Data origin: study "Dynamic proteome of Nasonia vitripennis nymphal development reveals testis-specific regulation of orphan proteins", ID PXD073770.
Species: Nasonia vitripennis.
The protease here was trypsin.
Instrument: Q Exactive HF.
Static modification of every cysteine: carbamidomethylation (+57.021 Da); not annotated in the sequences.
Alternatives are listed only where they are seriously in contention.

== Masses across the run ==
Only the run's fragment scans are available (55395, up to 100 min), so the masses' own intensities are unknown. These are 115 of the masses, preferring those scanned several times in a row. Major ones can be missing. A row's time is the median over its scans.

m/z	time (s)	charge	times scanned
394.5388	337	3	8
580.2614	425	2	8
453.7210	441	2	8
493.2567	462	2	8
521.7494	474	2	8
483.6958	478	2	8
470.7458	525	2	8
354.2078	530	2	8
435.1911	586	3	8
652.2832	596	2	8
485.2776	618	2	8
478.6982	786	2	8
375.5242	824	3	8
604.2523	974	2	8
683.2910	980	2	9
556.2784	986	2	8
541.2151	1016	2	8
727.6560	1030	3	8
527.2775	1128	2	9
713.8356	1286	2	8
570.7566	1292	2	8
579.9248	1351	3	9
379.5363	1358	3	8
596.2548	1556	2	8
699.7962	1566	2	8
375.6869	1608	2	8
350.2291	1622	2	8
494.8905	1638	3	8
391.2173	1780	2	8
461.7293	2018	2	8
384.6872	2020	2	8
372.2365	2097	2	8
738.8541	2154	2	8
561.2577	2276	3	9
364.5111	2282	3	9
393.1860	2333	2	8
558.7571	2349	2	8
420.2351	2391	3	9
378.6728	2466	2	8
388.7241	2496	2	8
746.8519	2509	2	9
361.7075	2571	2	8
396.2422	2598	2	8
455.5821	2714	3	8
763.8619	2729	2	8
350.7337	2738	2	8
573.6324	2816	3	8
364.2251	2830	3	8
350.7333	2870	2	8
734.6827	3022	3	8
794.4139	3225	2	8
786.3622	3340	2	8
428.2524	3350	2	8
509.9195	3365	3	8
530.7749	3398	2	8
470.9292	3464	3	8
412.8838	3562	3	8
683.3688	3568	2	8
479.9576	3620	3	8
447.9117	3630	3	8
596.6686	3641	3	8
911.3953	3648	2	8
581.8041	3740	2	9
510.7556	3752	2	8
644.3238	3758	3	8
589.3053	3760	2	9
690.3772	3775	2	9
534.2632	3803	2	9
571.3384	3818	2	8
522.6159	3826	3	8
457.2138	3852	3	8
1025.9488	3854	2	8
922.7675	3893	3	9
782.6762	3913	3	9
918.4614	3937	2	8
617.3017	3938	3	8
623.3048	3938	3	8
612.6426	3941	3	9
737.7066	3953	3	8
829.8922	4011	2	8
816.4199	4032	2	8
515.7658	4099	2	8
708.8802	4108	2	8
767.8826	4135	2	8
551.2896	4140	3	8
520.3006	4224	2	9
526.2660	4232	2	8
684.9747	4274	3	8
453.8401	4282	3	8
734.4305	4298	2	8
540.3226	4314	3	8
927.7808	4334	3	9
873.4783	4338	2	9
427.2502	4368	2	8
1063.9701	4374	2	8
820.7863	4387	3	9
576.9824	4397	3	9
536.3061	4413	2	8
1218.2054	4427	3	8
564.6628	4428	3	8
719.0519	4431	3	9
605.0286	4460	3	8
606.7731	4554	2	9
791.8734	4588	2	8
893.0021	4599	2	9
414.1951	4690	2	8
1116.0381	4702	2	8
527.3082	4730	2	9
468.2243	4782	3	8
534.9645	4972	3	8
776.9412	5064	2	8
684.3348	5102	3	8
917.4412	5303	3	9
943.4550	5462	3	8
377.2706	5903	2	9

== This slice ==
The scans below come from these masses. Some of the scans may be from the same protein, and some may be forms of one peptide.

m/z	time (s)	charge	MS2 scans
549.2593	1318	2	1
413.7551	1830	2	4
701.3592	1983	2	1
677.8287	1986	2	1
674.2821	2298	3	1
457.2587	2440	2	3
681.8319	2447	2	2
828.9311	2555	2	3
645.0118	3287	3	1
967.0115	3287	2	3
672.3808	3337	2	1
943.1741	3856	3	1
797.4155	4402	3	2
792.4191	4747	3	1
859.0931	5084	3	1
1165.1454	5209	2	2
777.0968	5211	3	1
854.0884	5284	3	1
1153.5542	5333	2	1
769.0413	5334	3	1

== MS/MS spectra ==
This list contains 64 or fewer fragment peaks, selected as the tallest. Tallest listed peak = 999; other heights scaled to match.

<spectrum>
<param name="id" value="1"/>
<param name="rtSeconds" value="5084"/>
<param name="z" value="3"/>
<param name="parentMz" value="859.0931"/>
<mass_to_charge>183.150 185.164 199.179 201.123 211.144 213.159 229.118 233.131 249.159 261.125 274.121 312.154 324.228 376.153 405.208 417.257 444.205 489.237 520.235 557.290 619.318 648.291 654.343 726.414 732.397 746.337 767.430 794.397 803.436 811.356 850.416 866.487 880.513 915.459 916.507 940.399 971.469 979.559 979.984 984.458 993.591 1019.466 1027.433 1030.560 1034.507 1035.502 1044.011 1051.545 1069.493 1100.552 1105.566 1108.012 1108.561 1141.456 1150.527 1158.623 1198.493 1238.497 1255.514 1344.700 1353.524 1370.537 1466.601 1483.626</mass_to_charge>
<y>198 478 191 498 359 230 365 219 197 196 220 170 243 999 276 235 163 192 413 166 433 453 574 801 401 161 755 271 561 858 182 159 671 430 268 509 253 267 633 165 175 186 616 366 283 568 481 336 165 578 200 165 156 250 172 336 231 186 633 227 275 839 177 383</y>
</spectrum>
Top hit: DLM[Oxidation]LQELENEWQNLALSDKNR, probability 0.90
Annotation: [(376.15, "b3"), (979.98, "y16++"), (1100.55, "y18++"), (1035.50, "y17-NH3++"), (803.44, "y7"), (201.12, "a2"), (1044.01, "y17++"), (619.32, "y5"), (915.46, "y15++"), (732.40, "y6"), (1030.56, "y9"), (229.12, "b2"), (1158.62, "y10"), (794.40, "y13++"), (971.47, "y16-NH3++"), (417.26, "y3"), (1344.70, "y11"), (489.24, "b4"), (312.15, "b3-CH4SO"), (746.34, "b6")]

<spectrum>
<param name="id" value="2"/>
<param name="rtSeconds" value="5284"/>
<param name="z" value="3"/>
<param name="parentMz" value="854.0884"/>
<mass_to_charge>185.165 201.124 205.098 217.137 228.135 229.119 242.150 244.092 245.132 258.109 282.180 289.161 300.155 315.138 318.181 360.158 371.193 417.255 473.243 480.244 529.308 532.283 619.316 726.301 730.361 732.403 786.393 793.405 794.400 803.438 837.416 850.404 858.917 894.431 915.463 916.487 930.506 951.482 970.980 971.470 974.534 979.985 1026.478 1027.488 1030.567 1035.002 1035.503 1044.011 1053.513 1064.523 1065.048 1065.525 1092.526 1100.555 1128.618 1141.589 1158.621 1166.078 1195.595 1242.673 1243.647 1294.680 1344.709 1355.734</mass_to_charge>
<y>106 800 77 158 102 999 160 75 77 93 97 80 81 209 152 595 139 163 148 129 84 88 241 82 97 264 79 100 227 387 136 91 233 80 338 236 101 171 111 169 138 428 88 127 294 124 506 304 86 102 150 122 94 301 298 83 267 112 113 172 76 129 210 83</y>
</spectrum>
Top hit: DLMLQELENEWQNLALSDKNR via the M+1 peak, probability 0.99
Annotation: [(229.12, "b2"), (201.12, "a2"), (360.16, "b3"), (1035.50, "y17-NH3++"), (979.99, "y16++"), (803.44, "y7"), (915.46, "y15++"), (1044.01, "y17++"), (1100.56, "y18++"), (1030.57, "y9"), (1158.62, "y10"), (732.40, "y6"), (619.32, "y5"), (858.92, "y14++"), (794.40, "y13++"), (1344.71, "y11"), (971.47, "y16-NH3++"), (417.26, "y3"), (242.15, "int. LQ"), (217.14, "int. LM-CO"), (473.24, "b4"), (371.19, "int. LQE"), (1035.00, "y17-H2O++"), (1166.08, "y19++"), (970.98, "y16-H2O++"), (228.14, "int. NL"), (258.11, "int. QE"), (850.40, "y14-NH3++"), (532.28, "y4"), (1141.59, "y10-NH3"), (289.16, "y2"), (245.13, "int. LM"), (244.09, "int. EN")]

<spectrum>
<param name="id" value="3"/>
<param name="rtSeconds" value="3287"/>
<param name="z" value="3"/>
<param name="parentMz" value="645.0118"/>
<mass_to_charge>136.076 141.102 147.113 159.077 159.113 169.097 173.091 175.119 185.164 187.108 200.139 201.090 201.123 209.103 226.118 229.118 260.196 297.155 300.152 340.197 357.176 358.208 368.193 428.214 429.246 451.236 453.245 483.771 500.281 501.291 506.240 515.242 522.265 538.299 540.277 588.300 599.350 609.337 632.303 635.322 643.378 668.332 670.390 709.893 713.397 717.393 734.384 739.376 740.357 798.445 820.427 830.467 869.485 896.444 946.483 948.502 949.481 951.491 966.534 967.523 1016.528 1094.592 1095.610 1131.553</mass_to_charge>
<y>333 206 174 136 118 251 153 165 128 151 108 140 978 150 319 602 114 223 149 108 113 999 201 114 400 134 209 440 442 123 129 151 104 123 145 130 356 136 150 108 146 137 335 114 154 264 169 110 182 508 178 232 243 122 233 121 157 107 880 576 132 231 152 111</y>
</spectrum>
Top hit: DLAGASPAGVGAPAGAAVAAPGGK, probability 0.99
Annotation: [(358.21, "y4"), (201.12, "a2"), (966.53, "y12"), (229.12, "b2"), (798.45, "y10"), (500.28, "y6"), (483.77, "y12++"), (429.25, "y5"), (599.35, "y7"), (670.39, "y8"), (226.12, "int. PAG"), (169.10, "int. PA"), (869.49, "y11"), (1094.59, "y14"), (297.16, "int. GAPA"), (453.25, "int. PAGVGA"), (141.10, "int. PA-CO"), (368.19, "int. PAGAA"), (740.36, "b9"), (147.11, "y1"), (949.48, "b12-H2O"), (515.24, "b6"), (187.11, "y2-NH3"), (300.15, "b3"), (159.08, "int. AS"), (896.44, "b11"), (709.89, "y18++"), (428.21, "b5"), (357.18, "b4"), (340.20, "y4-H2O")]

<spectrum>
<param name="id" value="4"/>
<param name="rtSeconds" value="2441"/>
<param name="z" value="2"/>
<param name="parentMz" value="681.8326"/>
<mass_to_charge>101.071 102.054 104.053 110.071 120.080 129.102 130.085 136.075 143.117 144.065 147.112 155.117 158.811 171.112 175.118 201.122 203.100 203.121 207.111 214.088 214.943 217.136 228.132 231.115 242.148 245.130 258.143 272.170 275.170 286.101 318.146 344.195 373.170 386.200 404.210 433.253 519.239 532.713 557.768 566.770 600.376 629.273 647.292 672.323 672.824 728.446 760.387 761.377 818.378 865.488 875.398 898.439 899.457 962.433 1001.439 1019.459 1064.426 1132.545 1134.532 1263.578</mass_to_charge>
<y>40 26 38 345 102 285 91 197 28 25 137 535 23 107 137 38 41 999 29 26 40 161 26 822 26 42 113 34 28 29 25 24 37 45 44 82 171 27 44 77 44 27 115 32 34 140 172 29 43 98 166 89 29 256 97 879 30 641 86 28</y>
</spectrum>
Top hit: VMIGSDLQDEQK, probability 0.99
Annotation: [(203.12, "a2"), (1019.46, "y9"), (231.12, "b2"), (1132.55, "y10"), (129.10, "y1-H2O"), (962.43, "y8"), (760.39, "y6"), (519.24, "y4"), (875.40, "y7"), (217.14, "int. MI-CO"), (147.11, "y1"), (647.29, "y5"), (258.14, "y2-NH3"), (171.11, "int. IG"), (1001.44, "y9-H2O"), (130.09, "y1-NH3"), (566.77, "y10++"), (386.20, "y3-H2O"), (557.77, "y10-H2O++"), (404.21, "y3"), (245.13, "int. MI"), (101.07, "Imm-Q"), (104.05, "Imm-M"), (373.17, "int. IGSD"), (672.82, "parent-H2O++"), (1263.58, "y11"), (275.17, "y2"), (143.12, "int. IG-CO"), (629.27, "y5-H2O"), (102.05, "Imm-E"), (242.15, "int. LQ"), (344.20, "b3")]

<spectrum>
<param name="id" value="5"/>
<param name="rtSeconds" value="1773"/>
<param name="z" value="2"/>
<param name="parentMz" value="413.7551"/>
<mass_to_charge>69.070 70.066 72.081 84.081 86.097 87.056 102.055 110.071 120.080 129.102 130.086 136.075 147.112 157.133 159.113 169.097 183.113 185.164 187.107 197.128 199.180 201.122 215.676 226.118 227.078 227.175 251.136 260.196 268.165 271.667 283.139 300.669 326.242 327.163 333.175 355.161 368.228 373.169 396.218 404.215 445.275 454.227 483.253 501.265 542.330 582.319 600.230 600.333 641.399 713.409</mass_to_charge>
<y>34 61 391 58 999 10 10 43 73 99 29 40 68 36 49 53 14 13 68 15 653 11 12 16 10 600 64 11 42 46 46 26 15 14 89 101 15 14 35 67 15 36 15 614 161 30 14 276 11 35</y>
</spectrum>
Top hit: ILVPAGEK, probability 0.99
Annotation: [(86.10, "Imm-L/I"), (199.18, "a2"), (501.27, "y5"), (227.18, "b2"), (72.08, "Imm-V"), (600.33, "y6"), (355.16, "int. PAGE"), (129.10, "y1-H2O"), (333.18, "y3"), (147.11, "y1"), (404.22, "y4"), (251.14, "y5++"), (70.07, "Imm-P"), (84.08, "Imm-K-NH3"), (169.10, "int. PA"), (268.17, "int. VPA"), (713.41, "y7"), (582.32, "y6-H2O"), (130.09, "y1-NH3"), (300.67, "y6++"), (226.12, "int. PAG"), (483.25, "y5-H2O"), (326.24, "b3"), (197.13, "int. VP"), (102.06, "Imm-E")]

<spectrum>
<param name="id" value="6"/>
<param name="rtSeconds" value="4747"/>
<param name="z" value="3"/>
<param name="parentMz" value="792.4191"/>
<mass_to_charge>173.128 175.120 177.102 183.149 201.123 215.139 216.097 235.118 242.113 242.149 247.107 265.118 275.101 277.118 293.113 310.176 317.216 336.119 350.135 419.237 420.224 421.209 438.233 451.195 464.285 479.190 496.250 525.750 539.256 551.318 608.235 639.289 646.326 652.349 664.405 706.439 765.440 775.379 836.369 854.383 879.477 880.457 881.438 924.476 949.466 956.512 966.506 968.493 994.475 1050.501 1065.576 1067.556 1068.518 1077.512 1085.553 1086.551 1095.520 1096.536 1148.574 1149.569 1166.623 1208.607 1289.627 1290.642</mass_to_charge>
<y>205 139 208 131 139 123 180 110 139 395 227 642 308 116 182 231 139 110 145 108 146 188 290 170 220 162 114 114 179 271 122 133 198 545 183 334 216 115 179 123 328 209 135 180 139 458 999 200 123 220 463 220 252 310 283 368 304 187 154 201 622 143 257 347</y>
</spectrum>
Top hit: LQPHEFQGGTITVSNLGMFGIK via the M+1 peak, probability 0.90
Annotation: [(966.51, "y9"), (1166.62, "y11"), (652.35, "y6"), (1065.58, "y10"), (242.15, "b2"), (879.48, "y8"), (1077.51, "b10-H2O"), (1095.52, "b10"), (464.29, "y4"), (765.44, "y7"), (646.33, "b12-H2O++"), (216.10, "int. GGT"), (539.26, "b10-H2O++"), (1208.61, "b11"), (317.22, "y3"), (639.29, "int. PHEFQ"), (994.48, "b9")]

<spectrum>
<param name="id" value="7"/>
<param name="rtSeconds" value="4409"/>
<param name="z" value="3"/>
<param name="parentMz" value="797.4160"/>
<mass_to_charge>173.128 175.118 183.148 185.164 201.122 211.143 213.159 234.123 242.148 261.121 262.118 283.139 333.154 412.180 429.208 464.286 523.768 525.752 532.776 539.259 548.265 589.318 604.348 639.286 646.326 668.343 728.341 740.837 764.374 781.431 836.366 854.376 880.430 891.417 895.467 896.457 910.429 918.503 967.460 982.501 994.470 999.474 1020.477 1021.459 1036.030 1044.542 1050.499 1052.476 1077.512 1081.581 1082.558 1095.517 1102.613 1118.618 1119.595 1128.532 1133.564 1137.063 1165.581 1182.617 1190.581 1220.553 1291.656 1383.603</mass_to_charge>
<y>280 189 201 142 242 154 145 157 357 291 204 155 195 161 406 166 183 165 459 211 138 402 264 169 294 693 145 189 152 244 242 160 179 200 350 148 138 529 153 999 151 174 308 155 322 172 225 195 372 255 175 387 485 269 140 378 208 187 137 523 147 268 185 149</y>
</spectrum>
Top hit: LQPHEFQGGTITVSNLGM[Oxidation]FGIK, probability 0.90
Annotation: [(982.50, "y9"), (668.34, "y6"), (918.50, "y9-CH4SO"), (1182.62, "y11"), (532.78, "y10-NH3++"), (1095.52, "b10"), (1077.51, "b10-H2O"), (242.15, "b2"), (895.47, "y8"), (646.33, "b12-H2O++"), (1118.62, "y11-CH4SO"), (604.35, "y6-CH4SO"), (1081.58, "y10"), (781.43, "y7"), (539.26, "b10-H2O++"), (333.15, "int. FQG"), (1291.66, "b12-H2O"), (880.43, "b7"), (639.29, "int. PHEFQ"), (464.29, "y4"), (994.47, "b9"), (1190.58, "b11-H2O"), (548.27, "b10++"), (1165.58, "y11-NH3")]

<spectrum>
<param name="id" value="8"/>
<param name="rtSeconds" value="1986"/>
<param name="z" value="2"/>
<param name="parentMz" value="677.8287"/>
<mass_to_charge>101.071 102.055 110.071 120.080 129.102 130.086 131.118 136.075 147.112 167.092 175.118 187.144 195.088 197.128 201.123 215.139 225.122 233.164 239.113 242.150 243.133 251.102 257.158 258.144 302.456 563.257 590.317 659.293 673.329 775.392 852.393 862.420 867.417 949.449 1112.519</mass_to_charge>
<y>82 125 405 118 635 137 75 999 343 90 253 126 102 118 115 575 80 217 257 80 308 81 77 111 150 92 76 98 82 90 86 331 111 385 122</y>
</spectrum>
Top hit: ELYSSNASDLQK, probability 0.98
Annotation: [(136.08, "Imm-Y"), (129.10, "y1-H2O"), (215.14, "a2"), (949.45, "y9"), (147.11, "y1"), (862.42, "y8"), (243.13, "b2"), (130.09, "y1-NH3"), (102.06, "a1"), (1112.52, "y10"), (258.14, "y2-NH3"), (775.39, "y7"), (101.07, "Imm-Q"), (251.10, "int. YS"), (225.12, "b2-H2O"), (242.15, "int. LQ"), (257.16, "y2-H2O"), (590.32, "y5")]

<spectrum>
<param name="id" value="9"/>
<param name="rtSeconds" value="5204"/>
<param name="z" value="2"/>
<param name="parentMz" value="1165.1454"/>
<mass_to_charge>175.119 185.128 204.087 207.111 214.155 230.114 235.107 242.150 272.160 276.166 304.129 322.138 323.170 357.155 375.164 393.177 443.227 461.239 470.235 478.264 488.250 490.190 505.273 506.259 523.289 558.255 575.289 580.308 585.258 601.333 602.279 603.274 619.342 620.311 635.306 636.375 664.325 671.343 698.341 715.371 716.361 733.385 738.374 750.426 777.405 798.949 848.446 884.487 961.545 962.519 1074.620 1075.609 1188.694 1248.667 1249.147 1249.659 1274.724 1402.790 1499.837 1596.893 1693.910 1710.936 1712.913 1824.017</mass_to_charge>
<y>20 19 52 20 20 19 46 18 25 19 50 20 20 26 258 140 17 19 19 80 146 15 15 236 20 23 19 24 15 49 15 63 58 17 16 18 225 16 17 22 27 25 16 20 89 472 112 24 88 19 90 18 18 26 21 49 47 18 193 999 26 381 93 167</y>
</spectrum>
Top hit: SFSAIINPPQSIILAIGTTETR, probability 0.99
Annotation: [(1596.89, "y15"), (798.95, "y15++"), (1710.94, "y16"), (375.16, "b4-H2O"), (506.26, "b5"), (664.33, "y6"), (1499.84, "y14"), (1824.02, "b18"), (488.25, "b5-H2O"), (393.18, "b4"), (848.45, "y8"), (1074.62, "y10"), (777.41, "y7"), (478.26, "a5"), (619.34, "b6"), (304.13, "b3-H2O"), (601.33, "b6-H2O"), (1274.72, "y12"), (235.11, "b2"), (716.36, "b7-NH3"), (1693.91, "y16-NH3"), (733.39, "b7"), (272.16, "int. SAI"), (715.37, "b7-H2O"), (175.12, "y1"), (523.29, "int. PPQSI"), (322.14, "b3"), (323.17, "int. PPQ"), (750.43, "y14++"), (207.11, "a2"), (185.13, "int. AI"), (276.17, "y2"), (1402.79, "y13"), (242.15, "int. AIG")]

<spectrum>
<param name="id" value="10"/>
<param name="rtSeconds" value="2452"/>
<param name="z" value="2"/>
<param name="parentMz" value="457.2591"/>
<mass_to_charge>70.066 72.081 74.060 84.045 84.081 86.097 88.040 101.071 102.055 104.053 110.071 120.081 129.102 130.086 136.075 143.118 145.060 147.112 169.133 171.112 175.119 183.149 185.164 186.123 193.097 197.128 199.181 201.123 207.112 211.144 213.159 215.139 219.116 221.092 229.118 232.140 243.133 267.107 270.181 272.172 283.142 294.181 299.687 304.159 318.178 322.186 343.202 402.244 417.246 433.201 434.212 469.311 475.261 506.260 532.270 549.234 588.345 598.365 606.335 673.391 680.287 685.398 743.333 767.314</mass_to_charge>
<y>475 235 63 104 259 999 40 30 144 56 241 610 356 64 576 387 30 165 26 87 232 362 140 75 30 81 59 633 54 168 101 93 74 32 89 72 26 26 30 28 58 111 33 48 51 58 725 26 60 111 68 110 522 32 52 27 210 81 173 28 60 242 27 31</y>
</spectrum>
Top hit: DIPISNVR, probability 0.90
Annotation: [(86.10, "Imm-L/I"), (343.20, "y6++"), (201.12, "a2"), (475.26, "y4"), (70.07, "Imm-P"), (183.15, "int. IP-CO"), (685.40, "y6"), (72.08, "Imm-V"), (175.12, "y1"), (588.35, "y5"), (211.14, "int. IP"), (229.12, "b2"), (88.04, "a1")]

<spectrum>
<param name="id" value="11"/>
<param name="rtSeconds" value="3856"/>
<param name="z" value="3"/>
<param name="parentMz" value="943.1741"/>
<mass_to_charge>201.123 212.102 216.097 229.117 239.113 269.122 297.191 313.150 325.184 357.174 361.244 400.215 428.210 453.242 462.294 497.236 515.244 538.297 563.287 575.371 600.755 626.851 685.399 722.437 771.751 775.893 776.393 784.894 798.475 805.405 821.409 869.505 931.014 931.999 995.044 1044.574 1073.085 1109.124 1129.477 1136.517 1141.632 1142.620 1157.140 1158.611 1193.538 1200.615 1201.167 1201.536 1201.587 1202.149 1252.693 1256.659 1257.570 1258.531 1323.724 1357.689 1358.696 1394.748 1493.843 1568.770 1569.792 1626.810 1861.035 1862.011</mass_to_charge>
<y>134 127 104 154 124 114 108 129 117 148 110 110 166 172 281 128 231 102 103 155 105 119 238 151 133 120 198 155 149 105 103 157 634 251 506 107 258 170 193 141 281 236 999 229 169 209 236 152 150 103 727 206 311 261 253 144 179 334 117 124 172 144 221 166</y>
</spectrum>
Compared with scan 3, this peptide measures about 894.49 Da heavier. The peaks in common include scan 3's b2, b4, b5 and b6. Shifted by that mass, divided by the ion's charge: scan 3's y4 to 1252.69 (y12 here), y5 to 1323.72 (y13 here), y7 to 1493.84 (y15 here), y12 to 1861.04 (y20 here), y12++ to 931.01 (y20++ here).
Top hit: DLAGASPAGVGAPAGAAVAAPGGKDIPISNVR, probability 0.90
Annotation: [(1157.14, "y26++"), (1252.69, "y12"), (931.01, "y20++"), (995.04, "y22++"), (1073.09, "y24++"), (1323.72, "y13"), (685.40, "y6"), (515.24, "b6"), (1861.04, "y20"), (453.24, "int. PAGVGA"), (428.21, "b5"), (229.12, "b2"), (798.48, "y7"), (357.17, "b4"), (201.12, "a2"), (313.15, "int. GASP"), (497.24, "b6-H2O"), (212.10, "int. PGG"), (626.85, "y12++"), (325.18, "int. PAGV"), (1493.84, "y15"), (400.22, "a5"), (1044.57, "y23++"), (216.10, "int. GAS"), (821.41, "b10-H2O")]

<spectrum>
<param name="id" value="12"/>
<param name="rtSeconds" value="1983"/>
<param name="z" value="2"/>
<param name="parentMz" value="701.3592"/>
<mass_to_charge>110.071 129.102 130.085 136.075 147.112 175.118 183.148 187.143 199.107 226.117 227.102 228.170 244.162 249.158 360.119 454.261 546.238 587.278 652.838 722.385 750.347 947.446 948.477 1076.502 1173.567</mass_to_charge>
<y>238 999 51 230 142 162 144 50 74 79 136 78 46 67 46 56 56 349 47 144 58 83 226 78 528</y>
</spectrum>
Top hit: KVPEGNSAWLGDK via the M+1 peak, probability 0.80; alternatively something else, probability 0.20
Annotation: [(129.10, "y1-H2O"), (1173.57, "y11"), (587.28, "y11++"), (147.11, "y1"), (947.45, "y9"), (228.17, "b2"), (1076.50, "y10"), (454.26, "b4"), (130.09, "y1-NH3")]

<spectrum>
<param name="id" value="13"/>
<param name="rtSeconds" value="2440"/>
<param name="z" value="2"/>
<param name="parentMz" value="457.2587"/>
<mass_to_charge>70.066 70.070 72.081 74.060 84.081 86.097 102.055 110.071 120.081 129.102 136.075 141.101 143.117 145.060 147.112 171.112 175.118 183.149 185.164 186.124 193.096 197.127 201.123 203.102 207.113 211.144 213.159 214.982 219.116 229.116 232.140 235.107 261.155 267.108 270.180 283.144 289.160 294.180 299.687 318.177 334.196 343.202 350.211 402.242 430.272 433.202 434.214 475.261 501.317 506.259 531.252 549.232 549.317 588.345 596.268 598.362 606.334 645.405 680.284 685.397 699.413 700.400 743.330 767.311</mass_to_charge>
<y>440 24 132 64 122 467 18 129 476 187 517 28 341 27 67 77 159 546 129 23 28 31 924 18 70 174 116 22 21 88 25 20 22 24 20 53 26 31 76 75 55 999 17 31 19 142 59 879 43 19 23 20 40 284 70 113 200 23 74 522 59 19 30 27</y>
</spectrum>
Same precursor as scan 10 and at about the same time. Shared peaks include that scan's b2, y1, y4, y5, y6 and y6++.
Top hit: DIPISNVR, probability 0.85; alternatively something else, probability 0.15
Annotation: [(343.20, "y6++"), (201.12, "a2"), (475.26, "y4"), (183.15, "int. IP-CO"), (685.40, "y6"), (86.10, "Imm-L/I"), (70.07, "Imm-P"), (588.35, "y5"), (211.14, "int. IP"), (175.12, "y1"), (72.08, "Imm-V"), (229.12, "b2"), (334.20, "y6-H2O++")]

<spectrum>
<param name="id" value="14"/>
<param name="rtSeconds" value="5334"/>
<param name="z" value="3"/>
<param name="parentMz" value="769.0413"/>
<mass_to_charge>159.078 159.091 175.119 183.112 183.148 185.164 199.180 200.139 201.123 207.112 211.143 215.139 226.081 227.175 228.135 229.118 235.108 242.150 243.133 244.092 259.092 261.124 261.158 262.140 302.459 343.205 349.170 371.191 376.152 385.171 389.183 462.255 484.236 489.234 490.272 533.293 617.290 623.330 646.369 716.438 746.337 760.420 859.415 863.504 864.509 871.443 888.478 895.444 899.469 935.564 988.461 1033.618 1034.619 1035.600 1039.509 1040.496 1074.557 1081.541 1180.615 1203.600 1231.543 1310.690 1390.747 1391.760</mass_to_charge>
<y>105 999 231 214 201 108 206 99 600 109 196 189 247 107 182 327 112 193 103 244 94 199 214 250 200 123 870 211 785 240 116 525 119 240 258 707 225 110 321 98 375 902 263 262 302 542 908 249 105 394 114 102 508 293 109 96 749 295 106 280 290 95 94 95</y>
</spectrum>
Against scan 1, this peptide measures about 270.16 Da lighter. The peaks in common include scan 1's b2, b3, b4 and b6. Moved by the same mass: scan 1's y5 to 349.17 (y3 here), y7 to 533.29 (y5 here), y9 to 760.42 (y7 here), y10 to 888.48 (y8 here), y11 to 1074.56 (y9 here).
Top hit: DLM[Oxidation]LQELENEWQNLALSDK, probability 0.99
Annotation: [(159.09, "Imm-W"), (888.48, "y8"), (760.42, "y7"), (349.17, "y3"), (376.15, "b3"), (1074.56, "y9"), (533.29, "y5"), (201.12, "a2"), (871.44, "y8-NH3"), (462.26, "y4"), (746.34, "b6"), (229.12, "b2"), (646.37, "y6"), (1231.54, "b10"), (1203.60, "y10"), (859.42, "b7"), (262.14, "y2"), (226.08, "int. EN-H2O"), (244.09, "int. EN"), (489.23, "b4"), (617.29, "b5"), (371.19, "int. LQE"), (261.12, "int. LM[Oxidation]"), (242.15, "int. LQ"), (215.14, "int. EL-CO"), (228.14, "int. NL"), (389.18, "int. M[Oxidation]LQ"), (988.46, "b8"), (243.13, "int. EL"), (200.14, "int. NL-CO")]

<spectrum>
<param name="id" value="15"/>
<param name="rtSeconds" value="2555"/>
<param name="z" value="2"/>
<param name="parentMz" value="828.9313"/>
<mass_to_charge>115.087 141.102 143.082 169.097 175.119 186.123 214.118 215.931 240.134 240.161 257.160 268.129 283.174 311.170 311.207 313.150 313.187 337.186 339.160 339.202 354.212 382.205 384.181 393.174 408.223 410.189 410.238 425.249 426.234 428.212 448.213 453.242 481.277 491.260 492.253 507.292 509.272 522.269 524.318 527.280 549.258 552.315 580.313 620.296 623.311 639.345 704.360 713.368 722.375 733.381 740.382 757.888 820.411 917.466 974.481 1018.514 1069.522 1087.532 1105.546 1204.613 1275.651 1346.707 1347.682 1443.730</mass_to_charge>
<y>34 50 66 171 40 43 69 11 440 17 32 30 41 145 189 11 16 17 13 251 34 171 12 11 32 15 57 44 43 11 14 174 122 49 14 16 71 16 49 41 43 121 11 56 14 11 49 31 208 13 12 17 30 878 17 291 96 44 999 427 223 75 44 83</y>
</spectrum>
Top hit: AAAPAAVSTPSLATSGER, probability 0.99
Annotation: [(1105.55, "y11"), (917.47, "y9"), (240.13, "int. AAP"), (1204.61, "y12"), (1018.51, "y10"), (339.20, "int. PAAV"), (1275.65, "y13"), (722.38, "y15++"), (453.24, "b6"), (382.21, "b5"), (169.10, "int. AP"), (311.17, "b4"), (552.32, "b7"), (1443.73, "y15"), (1346.71, "y14"), (214.12, "b3"), (143.08, "b2"), (620.30, "y6"), (141.10, "int. AP-CO"), (524.32, "a7"), (1087.53, "y11-H2O"), (425.25, "a6"), (186.12, "a3"), (426.23, "int. PAAVS"), (549.26, "y5"), (527.28, "int. PAAVST"), (283.17, "a4"), (175.12, "y1"), (354.21, "a5"), (115.09, "a2"), (713.37, "y15-H2O++"), (820.41, "y8"), (757.89, "y16++"), (448.21, "y4"), (733.38, "y7"), (740.38, "b9"), (639.35, "b8")]

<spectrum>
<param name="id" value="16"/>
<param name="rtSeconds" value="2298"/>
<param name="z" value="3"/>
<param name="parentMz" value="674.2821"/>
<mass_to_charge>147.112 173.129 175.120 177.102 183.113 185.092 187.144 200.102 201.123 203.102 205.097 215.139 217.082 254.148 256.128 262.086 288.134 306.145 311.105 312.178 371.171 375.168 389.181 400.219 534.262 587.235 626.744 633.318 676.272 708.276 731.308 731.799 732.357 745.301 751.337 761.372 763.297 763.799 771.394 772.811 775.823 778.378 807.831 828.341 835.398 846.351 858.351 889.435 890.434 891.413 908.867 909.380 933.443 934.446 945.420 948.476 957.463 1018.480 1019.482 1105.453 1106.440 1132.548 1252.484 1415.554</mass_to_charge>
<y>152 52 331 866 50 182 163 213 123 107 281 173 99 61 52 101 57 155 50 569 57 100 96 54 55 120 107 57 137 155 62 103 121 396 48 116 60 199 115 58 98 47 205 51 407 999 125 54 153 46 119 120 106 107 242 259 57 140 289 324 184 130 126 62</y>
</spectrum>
Top hit: GFTTAQYM[Oxidation]CVTASCDHR, probability 0.99
Annotation: [(846.35, "y7"), (177.10, "a2"), (312.18, "y2"), (745.30, "y6"), (175.12, "y1"), (1105.45, "y9"), (205.10, "b2"), (945.42, "y8"), (200.10, "int. AQ"), (807.83, "y13++"), (763.80, "y12-NH3++"), (185.09, "int. TT-H2O"), (708.28, "y11++"), (306.15, "b3"), (1252.48, "y10"), (858.35, "y14++"), (201.12, "int. VT"), (587.24, "y4"), (908.87, "y15++"), (203.10, "int. TT"), (626.74, "y10++"), (775.82, "y13-CH4SO++"), (389.18, "b4-H2O"), (1415.55, "y11"), (763.30, "y12-H2O++"), (288.13, "b3-H2O"), (173.13, "int. VT-CO"), (828.34, "y7-H2O"), (311.11, "int. YM[Oxidation]"), (183.11, "int. VT-H2O"), (751.34, "b7-H2O")]

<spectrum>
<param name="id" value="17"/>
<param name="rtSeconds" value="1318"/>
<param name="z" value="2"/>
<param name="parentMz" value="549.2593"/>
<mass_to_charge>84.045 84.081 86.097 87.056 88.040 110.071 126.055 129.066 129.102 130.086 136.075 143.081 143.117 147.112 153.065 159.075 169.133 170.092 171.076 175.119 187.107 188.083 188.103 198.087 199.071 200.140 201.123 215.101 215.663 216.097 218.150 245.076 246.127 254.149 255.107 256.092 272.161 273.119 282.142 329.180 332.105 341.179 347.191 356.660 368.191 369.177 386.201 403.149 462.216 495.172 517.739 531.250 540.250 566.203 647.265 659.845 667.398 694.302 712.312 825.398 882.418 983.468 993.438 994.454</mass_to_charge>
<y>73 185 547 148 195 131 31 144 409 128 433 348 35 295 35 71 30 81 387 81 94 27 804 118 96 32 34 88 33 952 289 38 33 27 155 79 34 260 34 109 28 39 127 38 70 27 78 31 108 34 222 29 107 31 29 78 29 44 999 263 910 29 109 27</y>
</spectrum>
Top hit: NTGLYSDEAK, probability 0.99
Annotation: [(712.31, "y6"), (216.10, "b2"), (882.42, "y8"), (188.10, "a2"), (86.10, "Imm-L/I"), (136.08, "Imm-Y"), (129.10, "y1-H2O"), (147.11, "y1"), (218.15, "y2"), (825.40, "y7"), (273.12, "b3"), (88.04, "Imm-D"), (84.08, "Imm-K-NH3"), (255.11, "b3-H2O"), (87.06, "a1"), (130.09, "y1-NH3"), (347.19, "y3"), (198.09, "b2-H2O"), (329.18, "y3-H2O"), (462.22, "y4"), (540.25, "parent-H2O++"), (199.07, "b2-NH3"), (256.09, "b3-NH3"), (386.20, "b4"), (84.05, "Imm-E-H2O"), (159.08, "int. TG"), (368.19, "b4-H2O"), (694.30, "y6-H2O"), (356.66, "y6++"), (245.08, "int. DE"), (495.17, "int. YSDE"), (272.16, "int. TGL"), (201.12, "y2-NH3"), (200.14, "y2-H2O"), (531.25, "b5-H2O"), (983.47, "y9"), (332.11, "int. SDE"), (254.15, "int. TGL-H2O"), (369.18, "b4-NH3")]

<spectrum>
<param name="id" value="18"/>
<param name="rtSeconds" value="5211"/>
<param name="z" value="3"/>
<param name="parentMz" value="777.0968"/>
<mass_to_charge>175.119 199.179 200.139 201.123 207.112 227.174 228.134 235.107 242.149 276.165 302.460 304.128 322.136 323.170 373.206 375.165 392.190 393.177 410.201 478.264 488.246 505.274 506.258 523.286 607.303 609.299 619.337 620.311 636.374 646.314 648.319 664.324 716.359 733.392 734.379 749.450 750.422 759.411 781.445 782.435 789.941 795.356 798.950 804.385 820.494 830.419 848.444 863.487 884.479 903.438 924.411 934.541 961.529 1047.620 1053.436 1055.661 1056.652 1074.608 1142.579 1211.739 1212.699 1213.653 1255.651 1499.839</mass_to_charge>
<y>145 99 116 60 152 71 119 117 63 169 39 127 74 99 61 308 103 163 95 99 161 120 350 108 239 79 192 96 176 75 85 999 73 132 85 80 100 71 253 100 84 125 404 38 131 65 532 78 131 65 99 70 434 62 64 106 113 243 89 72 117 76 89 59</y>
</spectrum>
The same neutral mass as scan 9, at another charge and at about the same time. The peaks in common include scan 9's y1, y2, y6, y8, y10, y14, y14++ and y15++.
Top hit: SFSAIINPPQSIILAIGTTETR, probability 0.99
Annotation: [(664.32, "y6"), (848.44, "y8"), (961.53, "y9"), (798.95, "y15++"), (506.26, "b5"), (375.17, "b4-H2O"), (1074.61, "y10"), (607.30, "y5"), (619.34, "b6"), (636.37, "int. PPQSII"), (276.17, "y2"), (393.18, "b4"), (488.25, "b5-H2O"), (207.11, "a2"), (175.12, "y1"), (733.39, "b7"), (304.13, "b3-H2O"), (228.13, "int. IN"), (235.11, "b2"), (200.14, "int. IN-CO"), (523.29, "int. PPQSI"), (750.42, "y14++"), (199.18, "int. II-CO"), (323.17, "int. PPQ"), (478.26, "a5"), (410.20, "int. PPQS"), (1142.58, "b11"), (1255.65, "b12"), (789.94, "y15-H2O++"), (646.31, "y6-H2O"), (322.14, "b3"), (716.36, "b7-NH3"), (227.17, "int. II"), (242.15, "int. AIG"), (373.21, "int. IGTT"), (201.12, "int. SI"), (1499.84, "y14")]

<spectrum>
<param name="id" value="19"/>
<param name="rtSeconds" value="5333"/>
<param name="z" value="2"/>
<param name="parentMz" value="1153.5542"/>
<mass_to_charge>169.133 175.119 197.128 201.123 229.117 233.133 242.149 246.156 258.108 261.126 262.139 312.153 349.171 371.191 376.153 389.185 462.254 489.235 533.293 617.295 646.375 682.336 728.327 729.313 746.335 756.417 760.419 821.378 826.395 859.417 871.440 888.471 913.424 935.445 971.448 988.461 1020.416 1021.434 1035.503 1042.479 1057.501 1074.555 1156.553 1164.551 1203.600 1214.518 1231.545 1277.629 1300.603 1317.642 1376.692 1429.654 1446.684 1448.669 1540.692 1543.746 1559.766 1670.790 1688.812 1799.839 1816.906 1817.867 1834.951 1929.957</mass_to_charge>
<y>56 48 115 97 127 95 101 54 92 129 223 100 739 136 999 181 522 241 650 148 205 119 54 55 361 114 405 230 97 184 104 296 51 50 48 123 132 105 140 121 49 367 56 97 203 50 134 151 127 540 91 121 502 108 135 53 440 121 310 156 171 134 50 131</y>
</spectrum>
Top hit: DLM[Oxidation]LQELENEWQNLALSDK via the M+1 peak, probability 0.99
Annotation: [(376.15, "b3"), (349.17, "y3"), (533.29, "y5"), (1317.64, "y11"), (462.25, "y4"), (1446.68, "y12"), (1559.77, "y13"), (760.42, "y7"), (1074.56, "y9"), (746.34, "b6"), (1688.81, "y14"), (888.47, "y8"), (489.24, "b4"), (262.14, "y2"), (646.38, "y6"), (1203.60, "y10"), (859.42, "b7"), (389.19, "int. M[Oxidation]LQ"), (1799.84, "y15-NH3"), (617.30, "b5"), (371.19, "int. LQE"), (1231.55, "b10"), (1929.96, "y16"), (261.13, "int. LM[Oxidation]"), (1300.60, "y11-NH3"), (229.12, "b2"), (988.46, "b8"), (1429.65, "y12-NH3"), (1670.79, "y14-H2O"), (682.34, "b6-CH4SO"), (871.44, "y8-NH3"), (242.15, "int. LQ"), (312.15, "b3-CH4SO"), (201.12, "a2"), (233.13, "int. LM[Oxidation]-CO"), (258.11, "int. QE"), (729.31, "b6-NH3"), (728.33, "b6-H2O"), (1214.52, "b10-NH3"), (971.45, "b8-NH3")]

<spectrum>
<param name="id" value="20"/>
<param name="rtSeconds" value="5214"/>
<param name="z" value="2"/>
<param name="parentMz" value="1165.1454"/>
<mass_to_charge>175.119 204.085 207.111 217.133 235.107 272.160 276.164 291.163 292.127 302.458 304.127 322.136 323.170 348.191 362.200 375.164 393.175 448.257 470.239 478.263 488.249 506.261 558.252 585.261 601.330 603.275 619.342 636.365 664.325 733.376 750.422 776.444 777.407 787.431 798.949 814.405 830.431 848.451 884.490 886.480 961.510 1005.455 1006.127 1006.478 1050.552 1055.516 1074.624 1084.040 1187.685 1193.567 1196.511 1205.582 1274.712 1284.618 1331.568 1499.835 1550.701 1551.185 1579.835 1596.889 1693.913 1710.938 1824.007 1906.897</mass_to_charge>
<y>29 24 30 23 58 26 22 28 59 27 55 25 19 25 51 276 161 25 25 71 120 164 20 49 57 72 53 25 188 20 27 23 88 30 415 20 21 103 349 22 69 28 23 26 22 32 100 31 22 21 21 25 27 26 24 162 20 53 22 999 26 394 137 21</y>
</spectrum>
The same precursor as scan 9 and at about the same time. The peaks in common include that scan's y8, y10, y12, y14, y14++, y15, y15++ and y16.
Top hit: SFSAIINPPQSIILAIGTTETR, probability 0.99
Annotation: [(1596.89, "y15"), (798.95, "y15++"), (1710.94, "y16"), (375.16, "b4-H2O"), (664.33, "y6"), (506.26, "b5"), (1499.84, "y14"), (393.18, "b4"), (1824.01, "b18"), (488.25, "b5-H2O"), (848.45, "y8"), (1074.62, "y10"), (777.41, "y7"), (478.26, "a5"), (235.11, "b2"), (601.33, "b6-H2O"), (304.13, "b3-H2O"), (619.34, "b6"), (207.11, "a2"), (175.12, "y1"), (750.42, "y14++"), (1274.71, "y12"), (272.16, "int. SAI"), (1693.91, "y16-NH3"), (322.14, "b3"), (636.37, "int. PPQSII"), (276.16, "y2"), (1187.69, "y11"), (830.43, "b8"), (733.38, "b7"), (323.17, "int. PPQ")]

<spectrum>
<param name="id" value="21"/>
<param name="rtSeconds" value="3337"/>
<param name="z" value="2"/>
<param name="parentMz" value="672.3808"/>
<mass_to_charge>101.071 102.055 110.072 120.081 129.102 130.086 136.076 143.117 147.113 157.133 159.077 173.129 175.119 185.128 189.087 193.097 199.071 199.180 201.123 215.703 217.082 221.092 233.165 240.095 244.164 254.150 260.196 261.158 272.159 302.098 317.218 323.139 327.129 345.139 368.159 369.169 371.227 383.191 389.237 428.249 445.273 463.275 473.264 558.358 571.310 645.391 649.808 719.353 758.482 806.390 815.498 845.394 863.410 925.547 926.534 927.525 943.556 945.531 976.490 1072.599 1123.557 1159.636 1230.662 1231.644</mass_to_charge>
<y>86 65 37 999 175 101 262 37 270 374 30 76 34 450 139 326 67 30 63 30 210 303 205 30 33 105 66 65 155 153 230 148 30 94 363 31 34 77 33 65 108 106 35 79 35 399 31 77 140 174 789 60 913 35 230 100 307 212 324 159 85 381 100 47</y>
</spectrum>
Top hit: LASEQGLSLQGLK, probability 0.99
Annotation: [(815.50, "y8"), (185.13, "b2"), (645.39, "y6"), (1159.64, "y11"), (157.13, "a2"), (943.56, "y9"), (147.11, "y1"), (926.53, "y9-NH3"), (317.22, "y3"), (217.08, "int. SE"), (129.10, "y1-H2O"), (1072.60, "y10"), (272.16, "b3"), (758.48, "y7"), (189.09, "int. SE-CO"), (445.27, "y4"), (463.28, "y9-H2O++"), (254.15, "b3-H2O"), (130.09, "y1-NH3"), (1230.66, "y12"), (345.14, "int. SEQ"), (101.07, "Imm-Q"), (558.36, "y5"), (383.19, "b4-H2O"), (173.13, "int. LS-CO"), (199.07, "int. SE-H2O"), (260.20, "y2"), (428.25, "y4-NH3"), (102.06, "Imm-E"), (201.12, "int. LS"), (925.55, "y9-H2O"), (571.31, "y11-H2O++"), (371.23, "y7-NH3++"), (244.16, "a3"), (327.13, "int. SEQ-H2O"), (159.08, "int. AS")]
Apparently also in the isolation window: GYFLGSSQDELK, charge 2, m/z 672.33; its peaks: b2 221.09, b3 368.16, y3 389.24, y6 719.35, y7 806.39, y8 863.41, y9 976.49, y10 1123.56

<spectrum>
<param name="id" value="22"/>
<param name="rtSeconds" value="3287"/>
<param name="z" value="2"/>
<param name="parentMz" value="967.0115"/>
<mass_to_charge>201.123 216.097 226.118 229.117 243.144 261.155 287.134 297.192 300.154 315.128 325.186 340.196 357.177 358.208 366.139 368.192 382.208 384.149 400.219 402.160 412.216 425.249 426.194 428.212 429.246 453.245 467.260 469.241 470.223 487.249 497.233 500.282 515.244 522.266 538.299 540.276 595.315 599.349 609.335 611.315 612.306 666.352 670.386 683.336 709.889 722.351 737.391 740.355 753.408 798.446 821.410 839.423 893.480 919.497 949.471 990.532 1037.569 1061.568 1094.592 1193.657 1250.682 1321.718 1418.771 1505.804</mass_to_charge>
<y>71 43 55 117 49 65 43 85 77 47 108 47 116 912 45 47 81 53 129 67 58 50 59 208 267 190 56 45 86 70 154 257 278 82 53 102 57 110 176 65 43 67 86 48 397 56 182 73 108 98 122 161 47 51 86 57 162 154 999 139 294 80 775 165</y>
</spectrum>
Same neutral mass as scan 3, in a different charge state and at about the same time. Shared peaks include scan 3's y4, y5, y6, y7, y8, y10, y14 and y18++.
Top hit: DLAGASPAGVGAPAGAAVAAPGGK, probability 0.99
Annotation: [(1094.59, "y14"), (358.21, "y4"), (1418.77, "y18"), (709.89, "y18++"), (1250.68, "y16"), (515.24, "b6"), (429.25, "y5"), (500.28, "y6"), (428.21, "b5"), (453.25, "int. PAGVGA"), (1505.80, "y19"), (1037.57, "y13"), (839.42, "b10"), (497.23, "b6-H2O"), (1193.66, "y15"), (400.22, "a5"), (821.41, "b10-H2O"), (229.12, "b2"), (357.18, "b4"), (599.35, "y7"), (753.41, "y19++"), (325.19, "int. PAGV"), (798.45, "y10"), (949.47, "b12-H2O"), (670.39, "y8"), (382.21, "int. PAGVG"), (1321.72, "y17"), (300.15, "b3"), (740.36, "b9"), (201.12, "a2"), (487.25, "a6"), (261.16, "y3"), (412.22, "y5-NH3"), (722.35, "b9-H2O"), (467.26, "int. PAGAAV"), (226.12, "int. PAG"), (243.14, "y3-H2O"), (683.34, "b8"), (368.19, "int. PAGAA"), (340.20, "y4-H2O"), (216.10, "int. GAS"), (287.13, "int. AGAS")]

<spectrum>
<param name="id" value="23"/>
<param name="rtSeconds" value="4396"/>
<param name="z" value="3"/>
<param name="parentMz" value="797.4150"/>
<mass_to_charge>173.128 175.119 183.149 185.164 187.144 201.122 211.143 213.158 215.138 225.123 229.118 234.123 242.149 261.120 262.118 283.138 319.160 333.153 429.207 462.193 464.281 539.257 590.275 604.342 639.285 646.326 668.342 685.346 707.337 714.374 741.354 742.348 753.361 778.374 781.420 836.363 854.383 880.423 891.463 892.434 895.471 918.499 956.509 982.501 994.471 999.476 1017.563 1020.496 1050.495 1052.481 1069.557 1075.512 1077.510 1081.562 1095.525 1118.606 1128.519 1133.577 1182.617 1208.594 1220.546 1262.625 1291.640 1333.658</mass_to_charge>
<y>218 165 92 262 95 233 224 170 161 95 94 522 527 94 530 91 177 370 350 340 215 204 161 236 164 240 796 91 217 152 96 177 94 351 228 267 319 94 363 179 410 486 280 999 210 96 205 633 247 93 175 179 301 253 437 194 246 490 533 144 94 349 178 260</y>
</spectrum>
Same precursor as scan 7 and at about the same time. The peaks in common include scan 7's b10, y4, y6, y7, y8, y9, y10 and y11.
Top hit: LQPHEFQGGTITVSNLGM[Oxidation]FGIK, probability 0.90
Annotation: [(982.50, "y9"), (668.34, "y6"), (1182.62, "y11"), (242.15, "b2"), (918.50, "y9-CH4SO"), (1095.53, "b10"), (895.47, "y8"), (1077.51, "b10-H2O"), (1081.56, "y10"), (646.33, "b12-H2O++"), (604.34, "y6-CH4SO"), (781.42, "y7"), (464.28, "y4"), (994.47, "b9"), (1017.56, "y10-CH4SO"), (539.26, "b10-H2O++"), (1291.64, "b12-H2O"), (639.29, "int. PHEFQ"), (1208.59, "b11"), (225.12, "b2-NH3"), (880.42, "b7")]
Apparently also in the isolation window: NFAEIEIAM[Oxidation]AAVGDK, charge 2, m/z 797.89; its peaks: b2 262.12, y3 319.16, b3 333.15, b4 462.19, y7 707.34, y8 778.37, y9 891.46, y10 1020.50, y11 1133.58, y12 1262.63, y13 1333.66

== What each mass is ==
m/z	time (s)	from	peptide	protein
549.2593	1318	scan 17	NTGLYSDEAK	Uncharacterized protein (A0A7M7H8W7)
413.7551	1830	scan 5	ILVPAGEK	Acetyltransferase component of pyruvate dehydrogenase complex (A0A7M7QK68)
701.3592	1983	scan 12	KVPEGNSAWLGDK via the M+1 peak (uncertain)	Acetyltransferase component of pyruvate dehydrogenase complex (A0A7M7QK68), if the peptide is right
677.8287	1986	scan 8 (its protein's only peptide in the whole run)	ELYSSNASDLQK	Rab5 GDP/GTP exchange factor (A0A7M7Q0P0) (rests on one peptide)
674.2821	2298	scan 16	GFTTAQYM[Oxidation]CVTASCDHR	Acetyltransferase component of pyruvate dehydrogenase complex (A0A7M7QK68)
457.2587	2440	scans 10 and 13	DIPISNVR	Acetyltransferase component of pyruvate dehydrogenase complex (A0A7M7QK68)
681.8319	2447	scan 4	VMIGSDLQDEQK	Uncharacterized protein (A0A7M7H8W7)
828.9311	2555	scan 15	AAAPAAVSTPSLATSGER	Acetyltransferase component of pyruvate dehydrogenase complex (A0A7M7QK68)
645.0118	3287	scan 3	DLAGASPAGVGAPAGAAVAAPGGK	Acetyltransferase component of pyruvate dehydrogenase complex (A0A7M7QK68)
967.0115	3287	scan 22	DLAGASPAGVGAPAGAAVAAPGGK	Acetyltransferase component of pyruvate dehydrogenase complex (A0A7M7QK68)
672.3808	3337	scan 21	LASEQGLSLQGLK	Acetyltransferase component of pyruvate dehydrogenase complex (A0A7M7QK68)
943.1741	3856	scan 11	DLAGASPAGVGAPAGAAVAAPGGKDIPISNVR	Acetyltransferase component of pyruvate dehydrogenase complex (A0A7M7QK68)
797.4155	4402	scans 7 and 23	LQPHEFQGGTITVSNLGM[Oxidation]FGIK	Acetyltransferase component of pyruvate dehydrogenase complex (A0A7M7QK68)
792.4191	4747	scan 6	LQPHEFQGGTITVSNLGMFGIK via the M+1 peak	Acetyltransferase component of pyruvate dehydrogenase complex (A0A7M7QK68)
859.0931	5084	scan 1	DLM[Oxidation]LQELENEWQNLALSDKNR	Uncharacterized protein (A0A7M7H8W7)
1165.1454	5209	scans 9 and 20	SFSAIINPPQSIILAIGTTETR	Acetyltransferase component of pyruvate dehydrogenase complex (A0A7M7QK68)
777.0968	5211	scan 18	SFSAIINPPQSIILAIGTTETR	Acetyltransferase component of pyruvate dehydrogenase complex (A0A7M7QK68)
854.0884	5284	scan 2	DLMLQELENEWQNLALSDKNR via the M+1 peak	Uncharacterized protein (A0A7M7H8W7)
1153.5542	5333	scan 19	DLM[Oxidation]LQELENEWQNLALSDK via the M+1 peak	Uncharacterized protein (A0A7M7H8W7)
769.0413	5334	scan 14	DLM[Oxidation]LQELENEWQNLALSDK	Uncharacterized protein (A0A7M7H8W7)

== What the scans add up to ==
- Scans 1, 2, 4, 14, 17 and 19: 4 peptides of Uncharacterized protein (A0A7M7H8W7). These scans cover residues 489-498, 521-541 and 549-560 of its 581 residues.
- Scans 3, 5, 6, 7, 9, 10, 11, 13, 15, 16, 18, 20, 21, 22 and 23: 9 peptides of Acetyltransferase component of pyruvate dehydrogenase complex (100122952, A0A7M7QK68). These scans cover residues 125-132, 188-205, 215-227, 239-270, 395-438 and 447-463 of its 489 residues. Scan 12 may belong here too.